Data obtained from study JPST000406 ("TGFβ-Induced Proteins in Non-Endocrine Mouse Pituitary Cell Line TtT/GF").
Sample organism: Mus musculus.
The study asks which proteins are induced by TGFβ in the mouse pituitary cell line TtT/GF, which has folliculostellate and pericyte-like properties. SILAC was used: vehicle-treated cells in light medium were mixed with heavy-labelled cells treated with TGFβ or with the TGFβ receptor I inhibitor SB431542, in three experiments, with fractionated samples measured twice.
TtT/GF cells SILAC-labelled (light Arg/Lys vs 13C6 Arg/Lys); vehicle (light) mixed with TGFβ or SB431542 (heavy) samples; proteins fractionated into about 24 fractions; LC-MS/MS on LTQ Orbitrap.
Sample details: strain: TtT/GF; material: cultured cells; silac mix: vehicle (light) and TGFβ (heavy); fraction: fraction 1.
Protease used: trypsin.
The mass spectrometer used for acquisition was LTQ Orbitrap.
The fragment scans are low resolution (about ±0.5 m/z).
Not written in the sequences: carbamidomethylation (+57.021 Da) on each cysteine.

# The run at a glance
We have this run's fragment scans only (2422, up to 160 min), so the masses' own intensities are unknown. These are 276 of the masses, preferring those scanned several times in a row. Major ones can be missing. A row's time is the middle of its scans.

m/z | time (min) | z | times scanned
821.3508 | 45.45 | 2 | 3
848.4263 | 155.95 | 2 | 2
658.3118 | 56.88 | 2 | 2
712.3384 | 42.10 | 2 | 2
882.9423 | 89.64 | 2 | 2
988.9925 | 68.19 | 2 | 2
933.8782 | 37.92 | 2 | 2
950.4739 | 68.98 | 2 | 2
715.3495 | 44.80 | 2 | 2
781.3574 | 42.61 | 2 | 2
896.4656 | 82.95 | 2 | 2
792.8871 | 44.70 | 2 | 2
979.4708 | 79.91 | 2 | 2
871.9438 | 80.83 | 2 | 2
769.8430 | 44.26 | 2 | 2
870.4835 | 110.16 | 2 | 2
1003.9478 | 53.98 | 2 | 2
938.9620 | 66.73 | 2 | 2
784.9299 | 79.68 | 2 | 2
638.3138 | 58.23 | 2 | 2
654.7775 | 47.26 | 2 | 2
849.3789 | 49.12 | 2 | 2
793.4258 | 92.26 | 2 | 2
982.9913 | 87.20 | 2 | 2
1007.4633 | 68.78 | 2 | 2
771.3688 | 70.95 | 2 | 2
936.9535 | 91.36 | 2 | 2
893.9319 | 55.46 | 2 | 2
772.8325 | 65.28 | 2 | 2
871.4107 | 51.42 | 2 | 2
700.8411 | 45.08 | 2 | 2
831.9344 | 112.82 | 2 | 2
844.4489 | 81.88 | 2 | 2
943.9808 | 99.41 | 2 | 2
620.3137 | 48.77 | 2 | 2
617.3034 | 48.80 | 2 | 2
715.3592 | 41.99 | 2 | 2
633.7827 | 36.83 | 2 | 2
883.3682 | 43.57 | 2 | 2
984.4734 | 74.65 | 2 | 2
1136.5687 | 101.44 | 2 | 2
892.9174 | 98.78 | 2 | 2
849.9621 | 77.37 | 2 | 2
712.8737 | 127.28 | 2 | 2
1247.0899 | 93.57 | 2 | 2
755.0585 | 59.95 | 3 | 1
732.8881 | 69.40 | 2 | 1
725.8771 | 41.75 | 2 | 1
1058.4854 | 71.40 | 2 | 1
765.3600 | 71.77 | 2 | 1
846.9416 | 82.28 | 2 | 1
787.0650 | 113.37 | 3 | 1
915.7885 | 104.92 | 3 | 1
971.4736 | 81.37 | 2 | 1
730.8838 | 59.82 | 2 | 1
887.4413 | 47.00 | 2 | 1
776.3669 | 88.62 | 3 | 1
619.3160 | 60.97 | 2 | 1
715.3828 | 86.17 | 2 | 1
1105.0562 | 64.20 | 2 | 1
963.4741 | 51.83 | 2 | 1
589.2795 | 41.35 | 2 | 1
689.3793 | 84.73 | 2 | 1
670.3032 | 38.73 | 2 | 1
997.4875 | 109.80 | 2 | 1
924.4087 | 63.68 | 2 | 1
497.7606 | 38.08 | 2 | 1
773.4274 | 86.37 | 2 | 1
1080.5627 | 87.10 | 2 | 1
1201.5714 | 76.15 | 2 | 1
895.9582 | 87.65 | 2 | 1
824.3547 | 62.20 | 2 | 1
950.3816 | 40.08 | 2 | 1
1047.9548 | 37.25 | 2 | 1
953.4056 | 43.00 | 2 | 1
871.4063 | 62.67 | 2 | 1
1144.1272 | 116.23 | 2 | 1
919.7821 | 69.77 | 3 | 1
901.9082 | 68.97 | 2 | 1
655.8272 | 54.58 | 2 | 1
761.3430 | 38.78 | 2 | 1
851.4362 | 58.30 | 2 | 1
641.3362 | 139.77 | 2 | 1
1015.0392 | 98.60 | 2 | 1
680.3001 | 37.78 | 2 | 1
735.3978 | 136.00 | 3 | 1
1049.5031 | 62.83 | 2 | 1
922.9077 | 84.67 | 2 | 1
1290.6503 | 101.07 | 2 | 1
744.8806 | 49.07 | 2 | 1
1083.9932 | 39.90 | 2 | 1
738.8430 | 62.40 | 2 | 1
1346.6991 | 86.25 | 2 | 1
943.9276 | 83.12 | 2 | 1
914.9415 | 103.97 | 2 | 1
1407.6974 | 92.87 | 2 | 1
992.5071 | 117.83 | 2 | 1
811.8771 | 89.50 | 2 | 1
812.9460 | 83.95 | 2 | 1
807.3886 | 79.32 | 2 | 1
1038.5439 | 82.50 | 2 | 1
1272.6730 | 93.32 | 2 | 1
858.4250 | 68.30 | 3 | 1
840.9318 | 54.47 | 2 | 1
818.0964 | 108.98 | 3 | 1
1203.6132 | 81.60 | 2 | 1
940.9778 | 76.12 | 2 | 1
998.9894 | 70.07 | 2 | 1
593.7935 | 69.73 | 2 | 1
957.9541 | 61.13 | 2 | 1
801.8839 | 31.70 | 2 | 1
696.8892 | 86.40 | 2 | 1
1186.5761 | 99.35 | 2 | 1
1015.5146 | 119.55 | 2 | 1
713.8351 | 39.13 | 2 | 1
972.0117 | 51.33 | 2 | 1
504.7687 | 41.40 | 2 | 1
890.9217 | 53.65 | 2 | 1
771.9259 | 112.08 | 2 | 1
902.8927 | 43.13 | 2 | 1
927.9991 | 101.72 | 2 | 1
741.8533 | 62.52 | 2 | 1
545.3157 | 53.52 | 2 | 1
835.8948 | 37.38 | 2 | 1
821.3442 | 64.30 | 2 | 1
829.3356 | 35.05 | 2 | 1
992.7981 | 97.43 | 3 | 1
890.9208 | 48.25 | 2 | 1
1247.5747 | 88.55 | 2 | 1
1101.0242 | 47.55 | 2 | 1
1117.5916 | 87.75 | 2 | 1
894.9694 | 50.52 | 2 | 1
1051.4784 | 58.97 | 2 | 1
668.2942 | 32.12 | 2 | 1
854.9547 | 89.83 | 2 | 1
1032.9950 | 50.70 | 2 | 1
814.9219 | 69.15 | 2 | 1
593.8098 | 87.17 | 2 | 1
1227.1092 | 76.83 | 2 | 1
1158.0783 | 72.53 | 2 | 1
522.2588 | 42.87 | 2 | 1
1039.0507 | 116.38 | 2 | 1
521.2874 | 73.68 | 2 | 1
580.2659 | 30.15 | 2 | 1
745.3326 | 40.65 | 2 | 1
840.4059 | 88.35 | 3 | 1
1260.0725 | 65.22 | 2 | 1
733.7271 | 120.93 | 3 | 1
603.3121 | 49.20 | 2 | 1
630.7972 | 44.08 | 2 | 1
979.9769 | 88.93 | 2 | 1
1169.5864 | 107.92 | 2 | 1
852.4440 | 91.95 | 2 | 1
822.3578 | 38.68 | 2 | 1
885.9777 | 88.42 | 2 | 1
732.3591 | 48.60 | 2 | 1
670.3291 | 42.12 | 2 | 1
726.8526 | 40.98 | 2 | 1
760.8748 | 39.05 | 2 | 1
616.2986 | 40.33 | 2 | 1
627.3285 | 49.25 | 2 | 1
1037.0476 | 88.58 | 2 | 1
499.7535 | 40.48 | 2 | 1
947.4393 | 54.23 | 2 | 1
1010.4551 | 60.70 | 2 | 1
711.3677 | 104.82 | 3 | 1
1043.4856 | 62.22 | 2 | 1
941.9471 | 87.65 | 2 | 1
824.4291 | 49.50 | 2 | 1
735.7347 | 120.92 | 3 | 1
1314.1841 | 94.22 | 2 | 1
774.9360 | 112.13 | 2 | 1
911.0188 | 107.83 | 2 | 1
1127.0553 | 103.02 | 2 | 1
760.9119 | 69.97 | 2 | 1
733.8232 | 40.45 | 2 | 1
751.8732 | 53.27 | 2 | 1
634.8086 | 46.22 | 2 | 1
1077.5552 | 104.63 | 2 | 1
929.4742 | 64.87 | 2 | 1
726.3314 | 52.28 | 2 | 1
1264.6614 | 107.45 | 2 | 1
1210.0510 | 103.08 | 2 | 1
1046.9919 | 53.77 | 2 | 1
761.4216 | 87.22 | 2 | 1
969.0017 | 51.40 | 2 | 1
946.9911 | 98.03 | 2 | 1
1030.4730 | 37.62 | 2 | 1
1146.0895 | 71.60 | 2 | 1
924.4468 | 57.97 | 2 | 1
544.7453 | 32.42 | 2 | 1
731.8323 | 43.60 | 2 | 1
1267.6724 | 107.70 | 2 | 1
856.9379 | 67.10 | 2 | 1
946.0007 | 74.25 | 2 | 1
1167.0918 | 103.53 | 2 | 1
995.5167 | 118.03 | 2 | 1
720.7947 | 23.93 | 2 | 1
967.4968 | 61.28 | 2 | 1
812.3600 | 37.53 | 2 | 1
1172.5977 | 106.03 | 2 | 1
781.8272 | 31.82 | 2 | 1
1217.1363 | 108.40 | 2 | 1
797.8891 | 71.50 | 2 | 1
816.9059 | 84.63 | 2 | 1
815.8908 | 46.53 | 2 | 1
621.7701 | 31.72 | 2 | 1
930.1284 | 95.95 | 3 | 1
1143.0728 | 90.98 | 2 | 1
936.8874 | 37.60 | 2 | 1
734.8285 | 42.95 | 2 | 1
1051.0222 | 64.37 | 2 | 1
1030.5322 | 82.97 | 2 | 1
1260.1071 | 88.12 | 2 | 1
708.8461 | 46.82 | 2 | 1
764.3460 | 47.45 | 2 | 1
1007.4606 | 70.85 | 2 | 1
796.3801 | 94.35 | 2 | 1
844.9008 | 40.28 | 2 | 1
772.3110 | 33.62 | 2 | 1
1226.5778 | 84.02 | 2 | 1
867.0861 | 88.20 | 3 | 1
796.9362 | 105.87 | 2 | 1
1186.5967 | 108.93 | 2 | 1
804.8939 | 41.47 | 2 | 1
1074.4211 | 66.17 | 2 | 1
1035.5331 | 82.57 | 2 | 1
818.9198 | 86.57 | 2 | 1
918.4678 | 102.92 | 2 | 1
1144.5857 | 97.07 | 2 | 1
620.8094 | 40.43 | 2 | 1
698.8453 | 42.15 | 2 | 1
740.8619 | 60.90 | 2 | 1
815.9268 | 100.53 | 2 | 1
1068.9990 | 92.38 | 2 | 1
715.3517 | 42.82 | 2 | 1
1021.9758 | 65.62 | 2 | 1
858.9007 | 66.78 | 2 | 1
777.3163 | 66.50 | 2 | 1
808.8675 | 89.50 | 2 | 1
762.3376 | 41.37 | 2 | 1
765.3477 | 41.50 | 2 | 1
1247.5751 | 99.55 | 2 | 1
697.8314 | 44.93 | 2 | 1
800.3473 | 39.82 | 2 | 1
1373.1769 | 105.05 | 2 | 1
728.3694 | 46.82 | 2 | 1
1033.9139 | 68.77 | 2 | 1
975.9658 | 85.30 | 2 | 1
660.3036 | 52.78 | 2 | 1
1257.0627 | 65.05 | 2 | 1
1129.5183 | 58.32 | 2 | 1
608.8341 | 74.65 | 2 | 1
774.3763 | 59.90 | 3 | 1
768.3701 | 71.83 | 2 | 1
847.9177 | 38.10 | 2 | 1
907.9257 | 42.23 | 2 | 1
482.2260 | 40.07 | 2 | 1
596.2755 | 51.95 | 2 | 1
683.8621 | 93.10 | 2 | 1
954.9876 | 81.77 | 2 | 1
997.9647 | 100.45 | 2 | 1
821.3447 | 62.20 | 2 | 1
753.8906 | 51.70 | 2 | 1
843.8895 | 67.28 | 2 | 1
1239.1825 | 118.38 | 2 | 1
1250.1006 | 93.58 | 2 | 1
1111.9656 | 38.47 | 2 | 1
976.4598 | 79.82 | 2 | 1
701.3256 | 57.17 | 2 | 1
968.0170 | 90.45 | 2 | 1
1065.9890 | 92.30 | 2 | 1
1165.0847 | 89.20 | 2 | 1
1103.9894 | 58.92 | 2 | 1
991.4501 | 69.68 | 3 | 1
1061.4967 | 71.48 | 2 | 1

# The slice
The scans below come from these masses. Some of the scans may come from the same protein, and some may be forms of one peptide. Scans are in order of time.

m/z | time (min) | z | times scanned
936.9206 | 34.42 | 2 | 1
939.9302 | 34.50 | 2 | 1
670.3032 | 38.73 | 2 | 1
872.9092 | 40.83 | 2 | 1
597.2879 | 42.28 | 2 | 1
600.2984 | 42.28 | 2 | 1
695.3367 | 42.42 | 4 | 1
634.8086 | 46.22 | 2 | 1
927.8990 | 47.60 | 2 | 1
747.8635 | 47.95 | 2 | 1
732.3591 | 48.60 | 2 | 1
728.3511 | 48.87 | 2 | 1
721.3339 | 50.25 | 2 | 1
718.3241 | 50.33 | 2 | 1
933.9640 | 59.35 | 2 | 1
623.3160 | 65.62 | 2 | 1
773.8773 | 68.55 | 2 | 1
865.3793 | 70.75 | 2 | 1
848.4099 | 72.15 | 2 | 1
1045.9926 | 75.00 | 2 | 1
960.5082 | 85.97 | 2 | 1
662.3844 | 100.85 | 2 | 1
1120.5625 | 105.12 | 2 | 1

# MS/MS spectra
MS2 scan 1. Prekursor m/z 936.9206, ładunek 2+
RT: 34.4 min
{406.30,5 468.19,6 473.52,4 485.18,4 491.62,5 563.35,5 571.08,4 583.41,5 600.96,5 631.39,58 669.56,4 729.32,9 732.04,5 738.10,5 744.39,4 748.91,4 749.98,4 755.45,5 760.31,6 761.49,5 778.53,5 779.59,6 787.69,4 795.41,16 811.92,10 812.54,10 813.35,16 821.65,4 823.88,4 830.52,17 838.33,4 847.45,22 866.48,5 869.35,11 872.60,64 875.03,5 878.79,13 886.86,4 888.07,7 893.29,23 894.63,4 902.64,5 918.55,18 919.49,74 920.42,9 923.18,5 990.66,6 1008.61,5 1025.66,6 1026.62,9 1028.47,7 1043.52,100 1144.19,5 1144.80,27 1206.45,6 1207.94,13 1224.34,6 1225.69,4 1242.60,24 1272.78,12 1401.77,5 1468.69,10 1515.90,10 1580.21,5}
Peak identities: 631.39 y5 | 760.31 y6 +E | 847.45 y7 +S | 1043.52 y9 +PV | 1144.80 y10 +T | 1272.78 y11 +Q | 1401.77 y12 +E | 1515.90 y13 +N | 872.60 y15^2 +VE | 729.32 b6 | 830.52 b7 +T | 1026.62 b9 +PV | 1242.60 b11 +SE | 1468.69 b13 +PE | 1025.66 y9-H2O | 583.41 b5-H2O | 812.54 b7-H2O | 813.35 b7-NH3 | 1008.61 b9-H2O | 1225.69 b11-NH3
What it could be:
1) EVENEQTPVSEPEEEK (99%)
From: Band 4.1-like protein 2 (Epb41l2, O70318)

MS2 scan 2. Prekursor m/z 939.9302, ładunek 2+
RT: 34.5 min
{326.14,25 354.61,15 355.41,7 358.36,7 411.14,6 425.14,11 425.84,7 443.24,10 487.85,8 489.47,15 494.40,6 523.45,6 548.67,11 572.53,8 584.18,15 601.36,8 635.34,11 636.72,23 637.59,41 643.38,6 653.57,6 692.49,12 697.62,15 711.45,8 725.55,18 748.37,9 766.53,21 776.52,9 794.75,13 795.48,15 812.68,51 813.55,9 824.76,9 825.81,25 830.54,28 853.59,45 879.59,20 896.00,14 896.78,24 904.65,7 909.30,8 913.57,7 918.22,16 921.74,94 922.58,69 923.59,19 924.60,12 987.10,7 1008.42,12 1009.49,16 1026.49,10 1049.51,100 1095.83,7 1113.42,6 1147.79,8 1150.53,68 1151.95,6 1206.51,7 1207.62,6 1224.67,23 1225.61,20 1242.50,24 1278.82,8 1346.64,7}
Relative to scan 1, the neutral mass is about 6.02 Da heavier. The peaks in common include that scan's b7 and b9. Moved by the same mass: that scan's y5 to 637.59, y6 to 766.53, y7 to 853.59, y9 to 1049.51, y10 to 1150.53.
Peak identities: 411.14 y3 +EEK[Label:13C(6)] | 637.59 y5 +PE | 766.53 y6 +E | 853.59 y7 +S | 1049.51 y9 +PV | 1150.53 y10 +T | 1278.82 y11 +Q | 358.36 b3 +EVE | 601.36 b5 +NE | 830.54 b7 +QT | 1026.49 b9 +PV | 1113.42 b10 +S | 523.45 y4-NH3 | 584.18 b5-NH3 | 711.45 b6-H2O | 812.68 b7-H2O | 1009.49 b9-NH3 | 1095.83 b10-H2O | 1224.67 b11-H2O | 1225.61 b11-H2O 13C
What it could be:
1) EVENEQTPVSEPEEEK[Label:13C(6)] (99%)
From: Band 4.1-like protein 2 (Epb41l2, O70318)

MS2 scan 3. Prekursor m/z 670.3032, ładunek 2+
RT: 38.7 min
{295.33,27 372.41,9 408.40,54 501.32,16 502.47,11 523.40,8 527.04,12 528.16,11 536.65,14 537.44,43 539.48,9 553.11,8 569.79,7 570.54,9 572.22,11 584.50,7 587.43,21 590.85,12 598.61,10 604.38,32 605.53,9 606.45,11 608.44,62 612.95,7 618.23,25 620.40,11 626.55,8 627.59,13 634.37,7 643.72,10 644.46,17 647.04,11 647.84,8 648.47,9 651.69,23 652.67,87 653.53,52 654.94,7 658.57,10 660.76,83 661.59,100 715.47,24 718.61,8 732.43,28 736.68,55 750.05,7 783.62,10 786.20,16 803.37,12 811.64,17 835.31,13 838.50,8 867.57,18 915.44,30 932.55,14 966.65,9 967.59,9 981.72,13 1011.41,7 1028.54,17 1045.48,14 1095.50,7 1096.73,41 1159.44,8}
Peak identities: 295.33 y2 +NR[Label:13C(6)] | 408.40 y3 +L | 537.44 y4 +E | 608.44 y5 +A | 736.68 y6 +Q | 867.57 y7 +M | 981.72 y8 +N | 1096.73 y9 +D | 612.95 y10^2 +Q | 604.38 b5 | 732.43 b6 +Q | 803.37 b7 +A | 932.55 b8 +E | 1045.48 b9 +L | 718.61 y6-H2O | 915.44 b8-NH3 | 1028.54 b9-NH3 | 661.59 prec-H2O^2 | 605.53 b5 13C
What it could be:
1) DQDNMQAELNR[Label:13C(6)] (99%)
From: Kinesin-1 heavy chain (Kif5b, Q61768)

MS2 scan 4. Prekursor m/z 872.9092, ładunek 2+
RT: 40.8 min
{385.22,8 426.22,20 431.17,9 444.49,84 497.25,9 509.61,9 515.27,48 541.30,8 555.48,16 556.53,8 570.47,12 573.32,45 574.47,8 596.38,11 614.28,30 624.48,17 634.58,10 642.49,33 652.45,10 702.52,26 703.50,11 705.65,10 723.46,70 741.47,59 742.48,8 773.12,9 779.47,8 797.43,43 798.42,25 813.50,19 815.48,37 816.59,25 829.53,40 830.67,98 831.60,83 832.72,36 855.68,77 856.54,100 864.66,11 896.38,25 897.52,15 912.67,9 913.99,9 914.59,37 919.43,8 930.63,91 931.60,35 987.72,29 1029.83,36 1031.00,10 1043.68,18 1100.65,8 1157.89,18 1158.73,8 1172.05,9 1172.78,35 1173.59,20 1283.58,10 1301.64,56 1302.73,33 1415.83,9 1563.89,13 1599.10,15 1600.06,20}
Peak identities: 444.49 y4 | 573.32 y5 +E | 702.52 y6 +E | 831.60 y7 +E | 930.63 y8 +V | 1029.83 y9 +V | 1157.89 y10 +Q | 1415.83 y12 +EE | 773.12 y13^2 +E | 815.48 b7 | 914.59 b8 +V | 1043.68 b9 +E | 1172.78 b10 +E | 1301.64 b11 +E | 555.48 y5-H2O | 912.67 y8-H2O | 570.47 b5-H2O or y10-H2O^2 | 574.47 y5 13C | 703.50 y6 13C | 816.59 b7 13C | 832.72 y7 13C | 931.60 y8 13C | 1031.00 y9 13C | 1158.73 y10 13C | 1173.59 b10 13C | 1302.73 b11 13C
What it could be:
1) EAEEEQVVEEEPTVK (99%)
From: Nucleolar protein 58 (Nop58, Q6DFW4)

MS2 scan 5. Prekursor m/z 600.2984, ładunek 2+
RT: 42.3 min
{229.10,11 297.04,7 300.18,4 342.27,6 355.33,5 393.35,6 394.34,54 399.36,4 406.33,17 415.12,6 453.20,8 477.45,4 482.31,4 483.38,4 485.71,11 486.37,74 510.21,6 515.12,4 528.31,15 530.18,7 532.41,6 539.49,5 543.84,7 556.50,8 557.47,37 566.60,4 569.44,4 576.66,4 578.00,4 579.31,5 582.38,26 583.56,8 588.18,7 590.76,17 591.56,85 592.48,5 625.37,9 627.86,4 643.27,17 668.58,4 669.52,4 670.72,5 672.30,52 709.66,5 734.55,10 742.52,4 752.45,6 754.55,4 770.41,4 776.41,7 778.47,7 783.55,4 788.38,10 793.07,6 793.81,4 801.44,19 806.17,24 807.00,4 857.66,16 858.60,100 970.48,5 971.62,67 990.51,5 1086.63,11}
Peak identities: 394.34 y4 | 557.47 y5 +Y | 672.30 y6 +D | 801.44 y7 +E | 858.60 y8 +G | 971.62 y9 +L | 486.37 y9^2 | 1086.63 y10 +D | 543.84 y10^2 | 229.10 b2 +LD | 342.27 b3 +L | 399.36 b4 +G | 528.31 b5 +E | 643.27 b6 +D | 806.17 b7 +Y | 990.51 b9 +PS | 539.49 y5-H2O | 783.55 y7-H2O | 510.21 b5-H2O | 625.37 b6-H2O | 788.38 b7-H2O | 591.56 prec-H2O^2 | 807.00 b7 13C
What it could be:
1) LDLGEDYPSGK[Label:13C(6)] (99%)
From: ATP-dependent RNA helicase DHX15 (Dhx15, O35286)

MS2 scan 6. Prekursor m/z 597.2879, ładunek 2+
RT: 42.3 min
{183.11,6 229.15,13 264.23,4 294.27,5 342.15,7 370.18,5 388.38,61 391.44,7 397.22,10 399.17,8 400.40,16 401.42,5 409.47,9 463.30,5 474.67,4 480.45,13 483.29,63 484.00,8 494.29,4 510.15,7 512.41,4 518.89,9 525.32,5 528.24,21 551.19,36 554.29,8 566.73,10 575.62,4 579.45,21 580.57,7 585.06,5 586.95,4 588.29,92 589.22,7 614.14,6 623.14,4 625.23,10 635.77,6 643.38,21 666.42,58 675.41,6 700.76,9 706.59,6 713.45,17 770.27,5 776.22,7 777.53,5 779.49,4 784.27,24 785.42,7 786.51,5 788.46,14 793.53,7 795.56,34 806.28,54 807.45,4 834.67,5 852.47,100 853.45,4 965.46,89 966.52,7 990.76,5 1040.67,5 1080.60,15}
Relative to scan 5, this peptide measures about 6.02 Da lighter. The peaks in common include scan 5's b2, b3, b4, b5, b6 and b7. Moved by the same mass: that scan's y4 to 388.38, y5 to 551.19, y6 to 666.42, y7 to 795.56, y8 to 852.47.
Peak identities: 388.38 y4 | 551.19 y5 +Y | 666.42 y6 +D | 795.56 y7 +E | 852.47 y8 +G | 965.46 y9 +L | 483.29 y9^2 | 1080.60 y10 +D | 229.15 b2 +LD | 342.15 b3 +L | 399.17 b4 +G | 528.24 b5 +E | 643.38 b6 +D | 806.28 b7 +Y | 777.53 y7-H2O | 625.23 b6-H2O | 788.46 b7-H2O | 588.29 prec-H2O^2 | 807.45 b7 13C | 853.45 y8 13C | 966.52 y9 13C
What it could be:
1) LDLGEDYPSGK (99%)
From: ATP-dependent RNA helicase DHX15 (Dhx15, O35286)

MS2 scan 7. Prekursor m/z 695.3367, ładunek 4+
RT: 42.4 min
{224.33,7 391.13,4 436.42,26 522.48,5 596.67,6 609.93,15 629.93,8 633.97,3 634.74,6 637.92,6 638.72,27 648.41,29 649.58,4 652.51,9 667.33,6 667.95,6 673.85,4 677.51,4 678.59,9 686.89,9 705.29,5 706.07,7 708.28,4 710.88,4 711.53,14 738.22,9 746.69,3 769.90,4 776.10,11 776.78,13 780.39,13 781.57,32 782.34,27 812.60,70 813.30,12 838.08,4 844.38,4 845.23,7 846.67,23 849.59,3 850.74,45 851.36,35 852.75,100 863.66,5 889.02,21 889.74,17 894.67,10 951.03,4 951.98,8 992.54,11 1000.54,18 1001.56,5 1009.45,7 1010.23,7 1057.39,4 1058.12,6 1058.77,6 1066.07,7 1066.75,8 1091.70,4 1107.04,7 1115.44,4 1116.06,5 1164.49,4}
Peak identities: 224.33 y2 +AK[Label:13C(6)] | 436.42 y4 +PD | 648.41 y6 +PD | 629.93 y11^2 | 838.08 y14^2 +DWD | 951.03 y16^2 +PE | 812.60 y21^3 | 850.74 y22^3 +D | 1066.07 b18^2 | 852.75 b22^3 | 678.59 y12-H2O^2 | 1000.54 b17-H2O^2 | 780.39 y13^2 or y20^3 | 649.58 y6 13C
What it could be:
1) IDDPTDSK[Label:13C(6)]PEDWDK[Label:13C(6)]PEHIPDPDAK[Label:13C(6)] (99%)
From: Calreticulin (Calr, P14211)

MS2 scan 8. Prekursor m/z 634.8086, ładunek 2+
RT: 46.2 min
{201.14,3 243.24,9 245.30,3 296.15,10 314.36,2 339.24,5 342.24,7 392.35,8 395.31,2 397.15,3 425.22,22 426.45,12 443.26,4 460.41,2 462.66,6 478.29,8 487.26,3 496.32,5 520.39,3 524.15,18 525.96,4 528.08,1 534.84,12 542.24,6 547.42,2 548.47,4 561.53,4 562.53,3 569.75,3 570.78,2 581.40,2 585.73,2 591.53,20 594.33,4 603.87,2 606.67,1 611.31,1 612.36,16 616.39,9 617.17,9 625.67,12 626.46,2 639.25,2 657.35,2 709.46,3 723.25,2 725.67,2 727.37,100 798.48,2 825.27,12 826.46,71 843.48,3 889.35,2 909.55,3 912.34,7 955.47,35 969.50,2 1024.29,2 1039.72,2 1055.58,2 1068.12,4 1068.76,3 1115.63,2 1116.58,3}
Peak identities: 339.24 y3 +GEK[Label:13C(6)] | 612.36 y5 +WS | 727.37 y6 +D | 826.46 y7 +V | 955.47 y8 +E | 478.29 y8^2 | 534.84 y9^2 +L | 201.14 b2 +EA | 443.26 b4 +LE | 542.24 b5 +V | 657.35 b6 +D | 843.48 b7 +W | 1116.58 b10 +SGE | 594.33 y5-H2O | 709.46 y6-H2O | 296.15 b3-H2O | 425.22 b4-H2O | 639.25 b6-H2O | 825.27 b7-H2O | 969.50 b9-H2O | 625.67 prec-H2O^2
What it could be:
1) EALEVDWSGEK[Label:13C(6)] (99%)
From: SUMO-activating enzyme subunit 1 (Sae1, Q9R1T2)

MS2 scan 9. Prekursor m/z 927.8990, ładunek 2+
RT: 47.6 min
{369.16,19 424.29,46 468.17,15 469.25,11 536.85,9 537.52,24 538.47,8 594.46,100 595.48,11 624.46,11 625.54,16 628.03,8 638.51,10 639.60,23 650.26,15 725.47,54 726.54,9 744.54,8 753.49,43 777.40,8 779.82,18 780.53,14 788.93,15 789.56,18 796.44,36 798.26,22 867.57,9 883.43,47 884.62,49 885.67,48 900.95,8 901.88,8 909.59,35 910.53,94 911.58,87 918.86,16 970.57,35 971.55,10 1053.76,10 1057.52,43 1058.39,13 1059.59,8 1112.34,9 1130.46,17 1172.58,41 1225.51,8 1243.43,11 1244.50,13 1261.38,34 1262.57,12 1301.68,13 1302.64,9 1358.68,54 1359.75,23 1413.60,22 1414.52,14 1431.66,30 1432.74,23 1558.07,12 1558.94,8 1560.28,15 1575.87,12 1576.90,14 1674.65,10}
Peak identities: 424.29 y3 +ENR[Label:13C(6)] | 537.52 y4 +I | 594.46 y5 +G | 725.47 y6 +M | 796.44 y7 +A | 883.43 y8 +S | 970.57 y9 +S | 1057.52 y10 +S | 1172.58 y11 +D | 1301.68 y12 +E | 1358.68 y13 +G | 753.49 y14^2 +F | 1576.90 y15 +A | 788.93 y15^2 | 798.26 b7 | 1130.46 b11 | 1431.66 b14 +MGI | 1674.65 b16 +EN | 744.54 y14-H2O^2 | 1243.43 b12-H2O | 1413.60 b14-H2O | 918.86 prec-H2O^2 | 538.47 y4 13C | 595.48 y5 13C | 726.54 y6 13C | 971.55 y9 13C | 1058.39 y10 13C | 1302.64 y12 13C | 1359.75 y13 13C | 1414.52 b14-H2O 13C | 1432.74 b14 13C
What it could be:
1) YDAFGEDSSSAMGIENR[Label:13C(6)] (99%)
From: Nucleolar protein 58 (Nop58, Q6DFW4)

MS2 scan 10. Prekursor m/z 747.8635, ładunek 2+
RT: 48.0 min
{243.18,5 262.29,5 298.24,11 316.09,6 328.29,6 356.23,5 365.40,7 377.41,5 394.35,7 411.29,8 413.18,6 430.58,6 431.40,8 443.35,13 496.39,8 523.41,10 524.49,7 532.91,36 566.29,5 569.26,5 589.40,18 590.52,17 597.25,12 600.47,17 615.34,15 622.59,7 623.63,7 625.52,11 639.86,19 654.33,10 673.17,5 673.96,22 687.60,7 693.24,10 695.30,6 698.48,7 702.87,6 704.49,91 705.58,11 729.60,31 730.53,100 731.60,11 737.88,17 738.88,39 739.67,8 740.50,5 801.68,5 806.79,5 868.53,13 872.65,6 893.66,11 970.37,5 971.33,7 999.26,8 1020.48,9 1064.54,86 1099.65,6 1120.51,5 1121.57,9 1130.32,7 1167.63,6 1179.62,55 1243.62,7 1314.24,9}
Peak identities: 365.40 y3 +LAR[Label:13C(6)] | 496.39 y4 +M | 625.52 y5 +E | 868.53 y7 +QD | 1064.54 y9 +PV | 532.91 y9^2 | 1179.62 y10 +D | 639.86 y11^2 +V | 316.09 b3 +DTV | 431.40 b4 +D | 1243.62 b11 | 298.24 b3-H2O | 413.18 b4-H2O | 738.88 prec-H2O^2
What it could be:
1) DTVDPVQDEMLAR[Label:13C(6)] (99%)
From: DNA replication licensing factor MCM2 (Mcm2, P97310)

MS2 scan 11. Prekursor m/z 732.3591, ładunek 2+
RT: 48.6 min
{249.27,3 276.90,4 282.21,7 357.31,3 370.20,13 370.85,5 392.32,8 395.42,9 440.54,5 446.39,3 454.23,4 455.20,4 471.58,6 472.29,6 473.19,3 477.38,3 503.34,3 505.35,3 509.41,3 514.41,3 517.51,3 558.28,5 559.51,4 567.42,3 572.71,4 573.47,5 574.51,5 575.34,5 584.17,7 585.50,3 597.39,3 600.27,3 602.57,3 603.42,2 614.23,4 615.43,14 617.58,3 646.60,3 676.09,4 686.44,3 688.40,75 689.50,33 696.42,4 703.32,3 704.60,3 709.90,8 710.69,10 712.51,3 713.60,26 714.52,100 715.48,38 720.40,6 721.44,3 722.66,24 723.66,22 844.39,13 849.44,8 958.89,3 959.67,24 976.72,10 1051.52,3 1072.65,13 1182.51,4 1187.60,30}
Peak identities: 282.21 y2 +TR[Label:13C(6)] | 395.42 y3 +I | 558.28 y4 +Y | 615.43 y5 +G | 844.39 y7 +ND | 959.67 y8 +D | 1072.65 y9 +L | 1187.60 y10 +D | 392.32 b3 +LYD | 505.35 b4 +L | 849.44 b7 +DND | 1182.51 b10 +GYI | 597.39 y5-H2O | 712.51 y6-H2O | 1051.52 b9-H2O | 249.27 a2 | 477.38 a4
What it could be:
1) LYDLDNDGYITR[Label:13C(6)] (99%)
From: Neuronal calcium sensor 1 (Ncs1, Q8BNY6)

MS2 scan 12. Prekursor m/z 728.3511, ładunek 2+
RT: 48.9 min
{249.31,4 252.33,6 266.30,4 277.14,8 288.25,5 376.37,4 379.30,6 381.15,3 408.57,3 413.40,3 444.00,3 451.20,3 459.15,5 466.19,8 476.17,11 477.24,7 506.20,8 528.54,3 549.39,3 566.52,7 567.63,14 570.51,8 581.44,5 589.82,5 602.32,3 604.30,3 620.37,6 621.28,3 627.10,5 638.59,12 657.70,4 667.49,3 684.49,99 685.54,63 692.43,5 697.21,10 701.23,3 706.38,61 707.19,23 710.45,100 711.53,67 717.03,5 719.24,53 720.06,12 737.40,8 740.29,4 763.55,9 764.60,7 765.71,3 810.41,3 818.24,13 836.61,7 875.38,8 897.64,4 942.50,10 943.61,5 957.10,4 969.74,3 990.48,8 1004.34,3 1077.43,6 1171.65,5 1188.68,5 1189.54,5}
Peak identities: 379.30 y3 +PEK[Label:13C(6)] | 466.19 y4 +S | 581.44 y5 +D | 638.59 y6 +G | 737.40 y7 +V | 818.24 b7 | 875.38 b8 +G | 990.48 b9 +D | 1077.43 b10 +S | 602.32 b5-H2O | 701.23 b6-H2O
What it could be:
1) DVEFEVVGDSPEK[Label:13C(6)] (99%)
From: SUMO-activating enzyme subunit 2 (Uba2, Q9Z1F9)

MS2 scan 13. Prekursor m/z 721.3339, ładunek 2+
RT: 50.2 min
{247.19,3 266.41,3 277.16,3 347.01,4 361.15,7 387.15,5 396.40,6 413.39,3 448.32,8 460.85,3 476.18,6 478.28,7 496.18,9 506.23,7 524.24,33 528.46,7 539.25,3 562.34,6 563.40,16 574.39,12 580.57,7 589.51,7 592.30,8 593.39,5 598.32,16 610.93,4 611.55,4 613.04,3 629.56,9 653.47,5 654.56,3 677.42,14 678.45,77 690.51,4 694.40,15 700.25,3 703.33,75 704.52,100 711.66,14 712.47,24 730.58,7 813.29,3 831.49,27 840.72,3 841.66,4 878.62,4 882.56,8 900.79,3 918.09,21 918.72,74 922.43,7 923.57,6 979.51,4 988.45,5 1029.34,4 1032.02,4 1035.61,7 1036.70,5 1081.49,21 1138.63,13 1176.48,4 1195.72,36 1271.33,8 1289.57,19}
Peak identities: 266.41 y2 +IK[Label:13C(6)] | 413.39 y3 +F | 528.46 y4 +D | 629.56 y5 +T | 730.58 y6 +T | 831.49 y7 +T | 918.72 y8 +S | 1081.49 y9 +Y | 1138.63 y10 +G | 1195.72 y11 +G | 598.32 y11^2 | 247.19 b2 +DM | 361.15 b4 +GG | 524.24 b5 +Y | 813.29 b8 +STT | 1029.34 b10 +TD | 1176.48 b11 +F | 1289.57 b12 +I | 396.40 y3-NH3 | 506.23 b5-H2O | 694.40 b7-H2O | 496.18 a5
What it could be:
1) DMGGYSTTTDFIK[Label:13C(6)] (99%)
From: Isocitrate dehydrogenase [NAD] subunit, mitochondrial (Idh3b, Q91VA7)

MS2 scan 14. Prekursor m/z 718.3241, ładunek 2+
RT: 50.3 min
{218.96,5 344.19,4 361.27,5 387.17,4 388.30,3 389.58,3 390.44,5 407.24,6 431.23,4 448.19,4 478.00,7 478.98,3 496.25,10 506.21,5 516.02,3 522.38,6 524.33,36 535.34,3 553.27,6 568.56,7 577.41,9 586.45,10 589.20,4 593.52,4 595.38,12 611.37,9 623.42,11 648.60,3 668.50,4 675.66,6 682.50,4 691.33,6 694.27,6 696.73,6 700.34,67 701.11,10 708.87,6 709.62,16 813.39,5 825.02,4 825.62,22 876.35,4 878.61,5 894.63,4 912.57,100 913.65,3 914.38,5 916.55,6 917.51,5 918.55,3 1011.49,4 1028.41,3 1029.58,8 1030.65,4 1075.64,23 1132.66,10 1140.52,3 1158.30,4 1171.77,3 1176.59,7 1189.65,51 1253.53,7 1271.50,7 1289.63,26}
Relative to scan 13, the neutral mass is about 6.02 Da lighter. Recurring here: scan 13's b4, b5, b8, b10, b11 and b12. Moved by the same mass: scan 13's y4 to 522.38, y5 to 623.42, y7 to 825.62, y8 to 912.57, y9 to 1075.64.
Peak identities: 522.38 y4 | 623.42 y5 +T | 825.62 y7 +TT | 912.57 y8 +S | 1075.64 y9 +Y | 1132.66 y10 +G | 1189.65 y11 +G | 595.38 y11^2 | 361.27 b4 | 524.33 b5 +Y | 611.37 b6 +S | 813.39 b8 +TT | 914.38 b9 +T | 1029.58 b10 +D | 1176.59 b11 +F | 1289.63 b12 +I | 894.63 y8-H2O | 586.45 y11-H2O^2 | 506.21 b5-H2O | 694.27 b7-H2O | 1011.49 b10-H2O | 496.25 a5 | 709.62 prec-H2O^2 | 913.65 y8 13C | 1030.65 b10 13C
What it could be:
1) DMGGYSTTTDFIK (99%)
From: Isocitrate dehydrogenase [NAD] subunit, mitochondrial (Idh3b, Q91VA7)

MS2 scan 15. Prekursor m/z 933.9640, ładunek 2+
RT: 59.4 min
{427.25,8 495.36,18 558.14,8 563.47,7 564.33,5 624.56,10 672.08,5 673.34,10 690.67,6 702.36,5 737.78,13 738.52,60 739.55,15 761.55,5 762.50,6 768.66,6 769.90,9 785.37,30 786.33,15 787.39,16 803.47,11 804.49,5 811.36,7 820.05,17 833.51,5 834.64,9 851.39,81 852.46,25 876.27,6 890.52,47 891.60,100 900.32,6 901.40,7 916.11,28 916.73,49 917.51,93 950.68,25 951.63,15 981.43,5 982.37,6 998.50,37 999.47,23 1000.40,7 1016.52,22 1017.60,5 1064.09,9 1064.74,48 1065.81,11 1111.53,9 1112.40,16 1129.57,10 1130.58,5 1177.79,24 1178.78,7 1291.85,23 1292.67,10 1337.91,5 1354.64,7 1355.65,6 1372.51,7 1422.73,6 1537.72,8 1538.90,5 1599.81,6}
Peak identities: 495.36 y5 | 624.56 y6 +E | 738.52 y7 +N | 851.39 y8 +I | 950.68 y9 +V | 1064.74 y10 +N | 1177.79 y11 +L | 1291.85 y12 +N | 1422.73 y13 +M | 820.05 y15^2 +TD | 803.47 b7 | 917.51 b8 +N | 1016.52 b9 +V | 1129.57 b10 +I | 1599.81 b15 | 833.51 y8-H2O | 834.64 y8-NH3 | 427.25 b4-H2O | 673.34 b6-NH3 | 785.37 b7-H2O | 998.50 b9-H2O | 1354.64 b12-H2O | 739.55 y7 13C | 786.33 b7-H2O 13C | 804.49 b7 13C | 852.46 y8 13C | 951.63 y9 13C | 999.47 b9-H2O 13C | 1017.60 b9 13C | 1065.81 y10 13C | 1130.58 b10 13C | 1178.78 y11 13C | 1292.67 y12 13C
What it could be:
1) EVTDMNLNVINEGGIDK[Label:13C(6)] (99%)
From: Protein Niban 2 (Niban2, Q8R1F1)

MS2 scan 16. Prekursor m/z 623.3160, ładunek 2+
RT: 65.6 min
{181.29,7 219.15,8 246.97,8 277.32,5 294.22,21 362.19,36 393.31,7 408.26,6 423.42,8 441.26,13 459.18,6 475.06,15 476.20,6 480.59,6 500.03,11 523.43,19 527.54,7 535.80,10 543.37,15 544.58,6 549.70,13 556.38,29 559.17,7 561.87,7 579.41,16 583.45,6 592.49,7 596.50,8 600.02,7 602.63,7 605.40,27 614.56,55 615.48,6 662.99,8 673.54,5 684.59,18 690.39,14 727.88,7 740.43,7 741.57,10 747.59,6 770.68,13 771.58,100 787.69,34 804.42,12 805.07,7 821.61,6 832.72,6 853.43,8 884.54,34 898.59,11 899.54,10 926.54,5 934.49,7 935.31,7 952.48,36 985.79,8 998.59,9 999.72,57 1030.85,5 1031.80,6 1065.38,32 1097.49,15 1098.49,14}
Peak identities: 181.29 y1 +R[Label:13C(6)] | 294.22 y2 +I | 393.31 y3 +V | 556.38 y4 +Y | 684.59 y5 +Q | 771.58 y6 +S | 884.54 y7 +L | 999.72 y8 +D | 246.97 b2 +DM | 362.19 b3 +D | 475.06 b4 +L | 690.39 b6 +SQ | 853.43 b7 +Y | 952.48 b8 +V | 1065.38 b9 +I | 277.32 y2-NH3 | 934.49 b8-H2O | 219.15 a2 | 614.56 prec-H2O^2 | 476.20 b4 13C
What it could be:
1) DMDLSQYVIR[Label:13C(6)] (99%)
From: RNA cytidine acetyltransferase (Nat10, Q8K224)

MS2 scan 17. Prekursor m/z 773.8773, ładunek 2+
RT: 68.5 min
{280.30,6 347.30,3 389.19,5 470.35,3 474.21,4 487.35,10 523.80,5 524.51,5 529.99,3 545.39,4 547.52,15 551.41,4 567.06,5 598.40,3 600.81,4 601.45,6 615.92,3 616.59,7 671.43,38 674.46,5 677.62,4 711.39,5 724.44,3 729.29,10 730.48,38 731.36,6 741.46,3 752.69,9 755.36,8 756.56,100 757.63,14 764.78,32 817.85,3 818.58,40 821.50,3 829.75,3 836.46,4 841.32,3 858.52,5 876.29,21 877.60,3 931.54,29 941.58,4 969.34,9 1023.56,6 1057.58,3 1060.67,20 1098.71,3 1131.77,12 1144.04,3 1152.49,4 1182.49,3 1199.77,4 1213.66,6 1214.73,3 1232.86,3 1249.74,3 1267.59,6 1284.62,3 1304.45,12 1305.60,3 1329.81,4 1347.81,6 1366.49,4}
Peak identities: 280.30 y2 +VR[Label:13C(6)] | 524.51 y4 +ED | 671.43 y5 +F | 818.58 y6 +F | 931.54 y7 +L | 1060.67 y8 +E | 1131.77 y9 +A | 1347.81 y11 +DT | 674.46 y11^2 | 487.35 b5 | 729.29 b7 +EL | 1023.56 b9 +FF | 1152.49 b10 +E | 1267.59 b11 +D | 1329.81 y11-H2O | 470.35 b5-NH3 | 598.40 b6-H2O | 711.39 b7-H2O | 858.52 b8-H2O | 1249.74 b11-H2O | 764.78 prec-H2O^2
What it could be:
1) AQDTAELFFEDVR[Label:13C(6)] (99%)
From: Long-chain specific acyl-CoA dehydrogenase, mitochondrial (Acadl, P51174)

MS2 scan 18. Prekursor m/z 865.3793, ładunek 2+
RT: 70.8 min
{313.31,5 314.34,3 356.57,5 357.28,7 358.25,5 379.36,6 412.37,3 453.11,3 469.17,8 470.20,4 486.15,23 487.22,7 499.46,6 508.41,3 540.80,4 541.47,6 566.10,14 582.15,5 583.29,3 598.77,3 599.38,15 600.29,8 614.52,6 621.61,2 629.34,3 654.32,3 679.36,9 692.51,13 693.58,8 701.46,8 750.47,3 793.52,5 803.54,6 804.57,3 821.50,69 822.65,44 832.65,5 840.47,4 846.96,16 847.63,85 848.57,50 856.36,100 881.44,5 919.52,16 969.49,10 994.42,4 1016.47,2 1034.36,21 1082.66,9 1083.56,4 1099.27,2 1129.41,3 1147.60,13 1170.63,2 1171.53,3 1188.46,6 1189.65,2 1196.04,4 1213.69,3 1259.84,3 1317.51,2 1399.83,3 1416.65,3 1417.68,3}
Peak identities: 499.46 y3 +WCK[Label:13C(6)] | 614.52 y4 +D | 701.46 y5 +S | 832.65 y6 +M | 919.52 y7 +S | 1034.36 y8 +D | 1147.60 y9 +L | 1417.68 b12 | 1016.47 y8-H2O | 679.36 b6-NH3 | 793.52 b7-H2O | 881.44 b8-NH3 | 1213.69 b11-H2O | 1399.83 b12-H2O | 856.36 prec-H2O^2
What it could be:
1) QPDELLDSMSDWCK[Label:13C(6)] (99%)
From: Oligoribonuclease, mitochondrial (Rexo2, Q9D8S4)

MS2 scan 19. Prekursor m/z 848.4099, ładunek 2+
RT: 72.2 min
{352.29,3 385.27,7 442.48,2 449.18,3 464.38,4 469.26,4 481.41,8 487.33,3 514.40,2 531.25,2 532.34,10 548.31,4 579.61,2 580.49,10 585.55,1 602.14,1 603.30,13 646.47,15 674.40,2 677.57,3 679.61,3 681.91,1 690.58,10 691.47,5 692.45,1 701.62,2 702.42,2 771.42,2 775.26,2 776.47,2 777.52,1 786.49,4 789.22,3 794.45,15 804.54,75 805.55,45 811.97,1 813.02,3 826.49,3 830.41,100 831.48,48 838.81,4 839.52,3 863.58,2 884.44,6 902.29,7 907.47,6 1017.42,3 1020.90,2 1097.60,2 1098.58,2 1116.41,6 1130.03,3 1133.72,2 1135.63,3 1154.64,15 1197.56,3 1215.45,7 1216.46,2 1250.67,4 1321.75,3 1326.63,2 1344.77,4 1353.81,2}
Peak identities: 352.29 y3 +GNR[Label:13C(6)] | 481.41 y4 +E | 580.49 y5 +V | 679.61 y6 +V | 794.45 y7 +D | 907.47 y8 +I | 1135.63 y10 +DL | 1250.67 y11 +D | 1321.75 y12 +A | 789.22 b8 | 902.29 b9 +I | 1017.42 b10 +D | 1116.41 b11 +V | 1215.45 b12 +V | 1344.77 b13 +E | 884.44 b9-H2O | 1098.58 b11-H2O | 1197.56 b12-H2O | 839.52 prec-H2O^2 | 1216.46 b12 13C
What it could be:
1) SDATADDLIDVVEGNR[Label:13C(6)] (99%)
From: Developmentally-regulated GTP-binding protein 1 (Drg1, P32233)

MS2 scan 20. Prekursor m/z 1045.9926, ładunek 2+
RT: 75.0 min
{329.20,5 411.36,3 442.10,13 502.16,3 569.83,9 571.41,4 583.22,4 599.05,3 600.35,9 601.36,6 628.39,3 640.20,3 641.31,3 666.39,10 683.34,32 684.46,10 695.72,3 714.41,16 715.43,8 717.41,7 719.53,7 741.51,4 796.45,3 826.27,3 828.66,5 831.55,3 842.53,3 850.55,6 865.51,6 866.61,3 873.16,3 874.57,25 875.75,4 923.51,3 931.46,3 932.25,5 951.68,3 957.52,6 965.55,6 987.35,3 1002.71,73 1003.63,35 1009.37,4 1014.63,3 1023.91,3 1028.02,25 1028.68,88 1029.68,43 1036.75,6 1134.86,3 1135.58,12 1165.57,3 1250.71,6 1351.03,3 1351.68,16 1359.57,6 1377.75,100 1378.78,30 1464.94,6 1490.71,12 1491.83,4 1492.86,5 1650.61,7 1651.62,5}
Peak identities: 719.53 y7 | 850.55 y8 +M | 965.55 y9 +D | 1165.57 y11 +EA | 1377.75 y13 +PD | 1490.71 y14 +I | 1650.61 y15 +C | 714.41 b6 | 1359.57 y13-H2O | 715.43 b6 13C | 1378.78 y13 13C | 1491.83 y14 13C | 1651.62 y15 13C
What it could be:
1) LDIVCIPDEADMGTADSLR (99%)
From: Translation initiation factor eIF2B subunit gamma (Eif2b3, B1AUN2)

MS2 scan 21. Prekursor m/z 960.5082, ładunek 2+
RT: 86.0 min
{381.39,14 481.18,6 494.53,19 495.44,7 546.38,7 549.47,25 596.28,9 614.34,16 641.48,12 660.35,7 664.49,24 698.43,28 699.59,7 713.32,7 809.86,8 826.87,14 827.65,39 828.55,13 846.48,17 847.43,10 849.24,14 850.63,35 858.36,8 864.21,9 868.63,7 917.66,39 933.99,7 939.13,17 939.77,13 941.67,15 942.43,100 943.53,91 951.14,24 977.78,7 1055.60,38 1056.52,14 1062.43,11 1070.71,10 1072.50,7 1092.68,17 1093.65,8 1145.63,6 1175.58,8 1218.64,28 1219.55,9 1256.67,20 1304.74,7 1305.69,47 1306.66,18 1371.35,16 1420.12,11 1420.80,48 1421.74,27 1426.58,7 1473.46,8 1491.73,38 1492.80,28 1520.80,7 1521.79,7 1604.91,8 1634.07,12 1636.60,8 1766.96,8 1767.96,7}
Peak identities: 549.47 y5 | 664.49 y6 +D | 850.63 y7 +W | 1062.43 y9 +VI | 1175.58 y10 +L | 868.63 y16^2 | 858.36 b9 | 1070.71 b11 +VI | 1256.67 b12 +W
What it could be:
1) IAVGSDSDLVIWDPDALK[Label:13C(6)] (99%)
From: Dihydropyrimidinase-related protein 3 (Dpysl3, Q62188)

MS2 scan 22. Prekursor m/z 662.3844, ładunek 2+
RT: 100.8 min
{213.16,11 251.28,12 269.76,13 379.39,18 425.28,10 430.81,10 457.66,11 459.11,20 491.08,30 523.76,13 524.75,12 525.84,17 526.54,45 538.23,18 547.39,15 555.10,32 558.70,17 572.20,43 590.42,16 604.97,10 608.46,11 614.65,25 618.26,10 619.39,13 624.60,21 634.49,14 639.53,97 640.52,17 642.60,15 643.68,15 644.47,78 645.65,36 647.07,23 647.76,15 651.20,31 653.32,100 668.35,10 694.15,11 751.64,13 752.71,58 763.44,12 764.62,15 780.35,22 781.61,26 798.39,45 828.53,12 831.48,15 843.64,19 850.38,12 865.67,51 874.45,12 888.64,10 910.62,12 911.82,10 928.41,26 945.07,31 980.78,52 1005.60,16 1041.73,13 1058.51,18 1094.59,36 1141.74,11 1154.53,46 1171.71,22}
Peak identities: 379.39 y3 +ILK[Label:13C(6)] | 526.54 y4 +F | 639.53 y5 +L | 752.71 y6 +L | 865.67 y7 +L | 980.78 y8 +D | 491.08 y8^2 | 1094.59 y9 +N | 604.97 y10^2 +N | 459.11 b4 | 572.20 b5 +L | 798.39 b7 +LL | 1058.51 b9 +FI | 1171.71 b10 +L | 213.16 b2-NH3 | 668.35 b6-NH3 | 780.35 b7-H2O | 928.41 b8-NH3 | 653.32 prec-H2O^2 | 640.52 y5 13C
What it could be:
1) DNNDLLLFILK[Label:13C(6)] (99%)
From: DNA replication licensing factor MCM2 (Mcm2, P97310)

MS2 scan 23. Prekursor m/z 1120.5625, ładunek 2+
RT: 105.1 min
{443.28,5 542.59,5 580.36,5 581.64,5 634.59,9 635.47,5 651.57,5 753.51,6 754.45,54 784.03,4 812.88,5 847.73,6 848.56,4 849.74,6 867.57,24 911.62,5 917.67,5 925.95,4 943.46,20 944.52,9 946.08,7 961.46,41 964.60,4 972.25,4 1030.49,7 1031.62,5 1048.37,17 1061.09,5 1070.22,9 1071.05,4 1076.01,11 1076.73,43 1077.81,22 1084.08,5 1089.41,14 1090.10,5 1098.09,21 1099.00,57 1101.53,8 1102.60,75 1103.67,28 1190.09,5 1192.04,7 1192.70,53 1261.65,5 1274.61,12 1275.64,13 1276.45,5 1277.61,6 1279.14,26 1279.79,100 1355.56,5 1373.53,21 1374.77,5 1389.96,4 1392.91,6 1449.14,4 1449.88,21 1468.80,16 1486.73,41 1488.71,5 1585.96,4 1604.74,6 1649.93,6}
Peak identities: 542.59 y4 | 754.45 y6 +PD | 867.57 y7 +L | 1192.70 y10 +PDL | 1279.79 y11 +S | 1392.91 y12 +I | 1449.88 y13 +G | 1649.93 y15 +SL | 961.46 b9 | 1048.37 b10 +S | 1373.53 b13 +PDL | 1486.73 b14 +L | 1261.65 y11-H2O | 943.46 b9-H2O | 1030.49 b10-H2O | 1355.56 b13-H2O | 1468.80 b14-H2O
What it could be:
1) NDVFDSLGISPDLLPDDFVR[Label:13C(6)] (90%)
From: SUMO-activating enzyme subunit 1 (Sae1, Q9R1T2)

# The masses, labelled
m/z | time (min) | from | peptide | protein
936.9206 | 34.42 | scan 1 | EVENEQTPVSEPEEEK | Epb41l2
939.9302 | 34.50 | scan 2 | EVENEQTPVSEPEEEK[Label:13C(6)] | Epb41l2
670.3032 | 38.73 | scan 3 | DQDNMQAELNR[Label:13C(6)] | Kif5b
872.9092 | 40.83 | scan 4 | EAEEEQVVEEEPTVK | Nop58
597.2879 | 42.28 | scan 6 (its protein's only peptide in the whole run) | LDLGEDYPSGK | Dhx15 (rests on one peptide)
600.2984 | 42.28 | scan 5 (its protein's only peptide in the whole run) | LDLGEDYPSGK[Label:13C(6)] | Dhx15 (rests on one peptide)
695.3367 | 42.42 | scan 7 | IDDPTDSK[Label:13C(6)]PEDWDK[Label:13C(6)]PEHIPDPDAK[Label:13C(6)] | Calr
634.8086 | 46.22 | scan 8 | EALEVDWSGEK[Label:13C(6)] | Sae1
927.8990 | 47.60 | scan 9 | YDAFGEDSSSAMGIENR[Label:13C(6)] | Nop58
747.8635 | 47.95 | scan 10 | DTVDPVQDEMLAR[Label:13C(6)] | Mcm2
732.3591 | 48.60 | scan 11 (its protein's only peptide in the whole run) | LYDLDNDGYITR[Label:13C(6)] | Ncs1 (rests on one peptide)
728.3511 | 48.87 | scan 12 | DVEFEVVGDSPEK[Label:13C(6)] | Uba2
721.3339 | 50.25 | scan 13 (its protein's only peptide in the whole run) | DMGGYSTTTDFIK[Label:13C(6)] | Idh3b (rests on one peptide)
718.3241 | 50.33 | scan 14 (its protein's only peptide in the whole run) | DMGGYSTTTDFIK | Idh3b (rests on one peptide)
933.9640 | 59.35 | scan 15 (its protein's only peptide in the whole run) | EVTDMNLNVINEGGIDK[Label:13C(6)] | Niban2 (rests on one peptide)
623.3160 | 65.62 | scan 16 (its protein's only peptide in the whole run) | DMDLSQYVIR[Label:13C(6)] | Nat10 (rests on one peptide)
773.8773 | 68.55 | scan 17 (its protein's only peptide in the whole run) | AQDTAELFFEDVR[Label:13C(6)] | Acadl (rests on one peptide)
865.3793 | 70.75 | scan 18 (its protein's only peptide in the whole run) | QPDELLDSMSDWCK[Label:13C(6)] | Rexo2 (rests on one peptide)
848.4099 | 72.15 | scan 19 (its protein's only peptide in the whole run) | SDATADDLIDVVEGNR[Label:13C(6)] | Drg1 (rests on one peptide)
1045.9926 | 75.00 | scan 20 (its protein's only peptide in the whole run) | LDIVCIPDEADMGTADSLR | Eif2b3 (rests on one peptide)
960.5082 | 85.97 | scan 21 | IAVGSDSDLVIWDPDALK[Label:13C(6)] | Dpysl3
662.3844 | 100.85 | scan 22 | DNNDLLLFILK[Label:13C(6)] | Mcm2
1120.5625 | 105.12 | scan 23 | NDVFDSLGISPDLLPDDFVR[Label:13C(6)] | Sae1

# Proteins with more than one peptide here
- Scans 4 and 9: 2 peptides of Nucleolar protein 58 (Nop58, Q6DFW4). These scans cover residues 372-388 and 478-492 of its 536 residues.
- Scans 8 and 23: 2 peptides of SUMO-activating enzyme subunit 1 (Sae1, Q9R1T2). These scans cover residues 222-232 and 278-297 of its 350 residues.
- Scans 10 and 22: 2 peptides of DNA replication licensing factor MCM2 (Mcm2, P97310). These scans cover residues 665-677 and 827-837 of its 904 residues.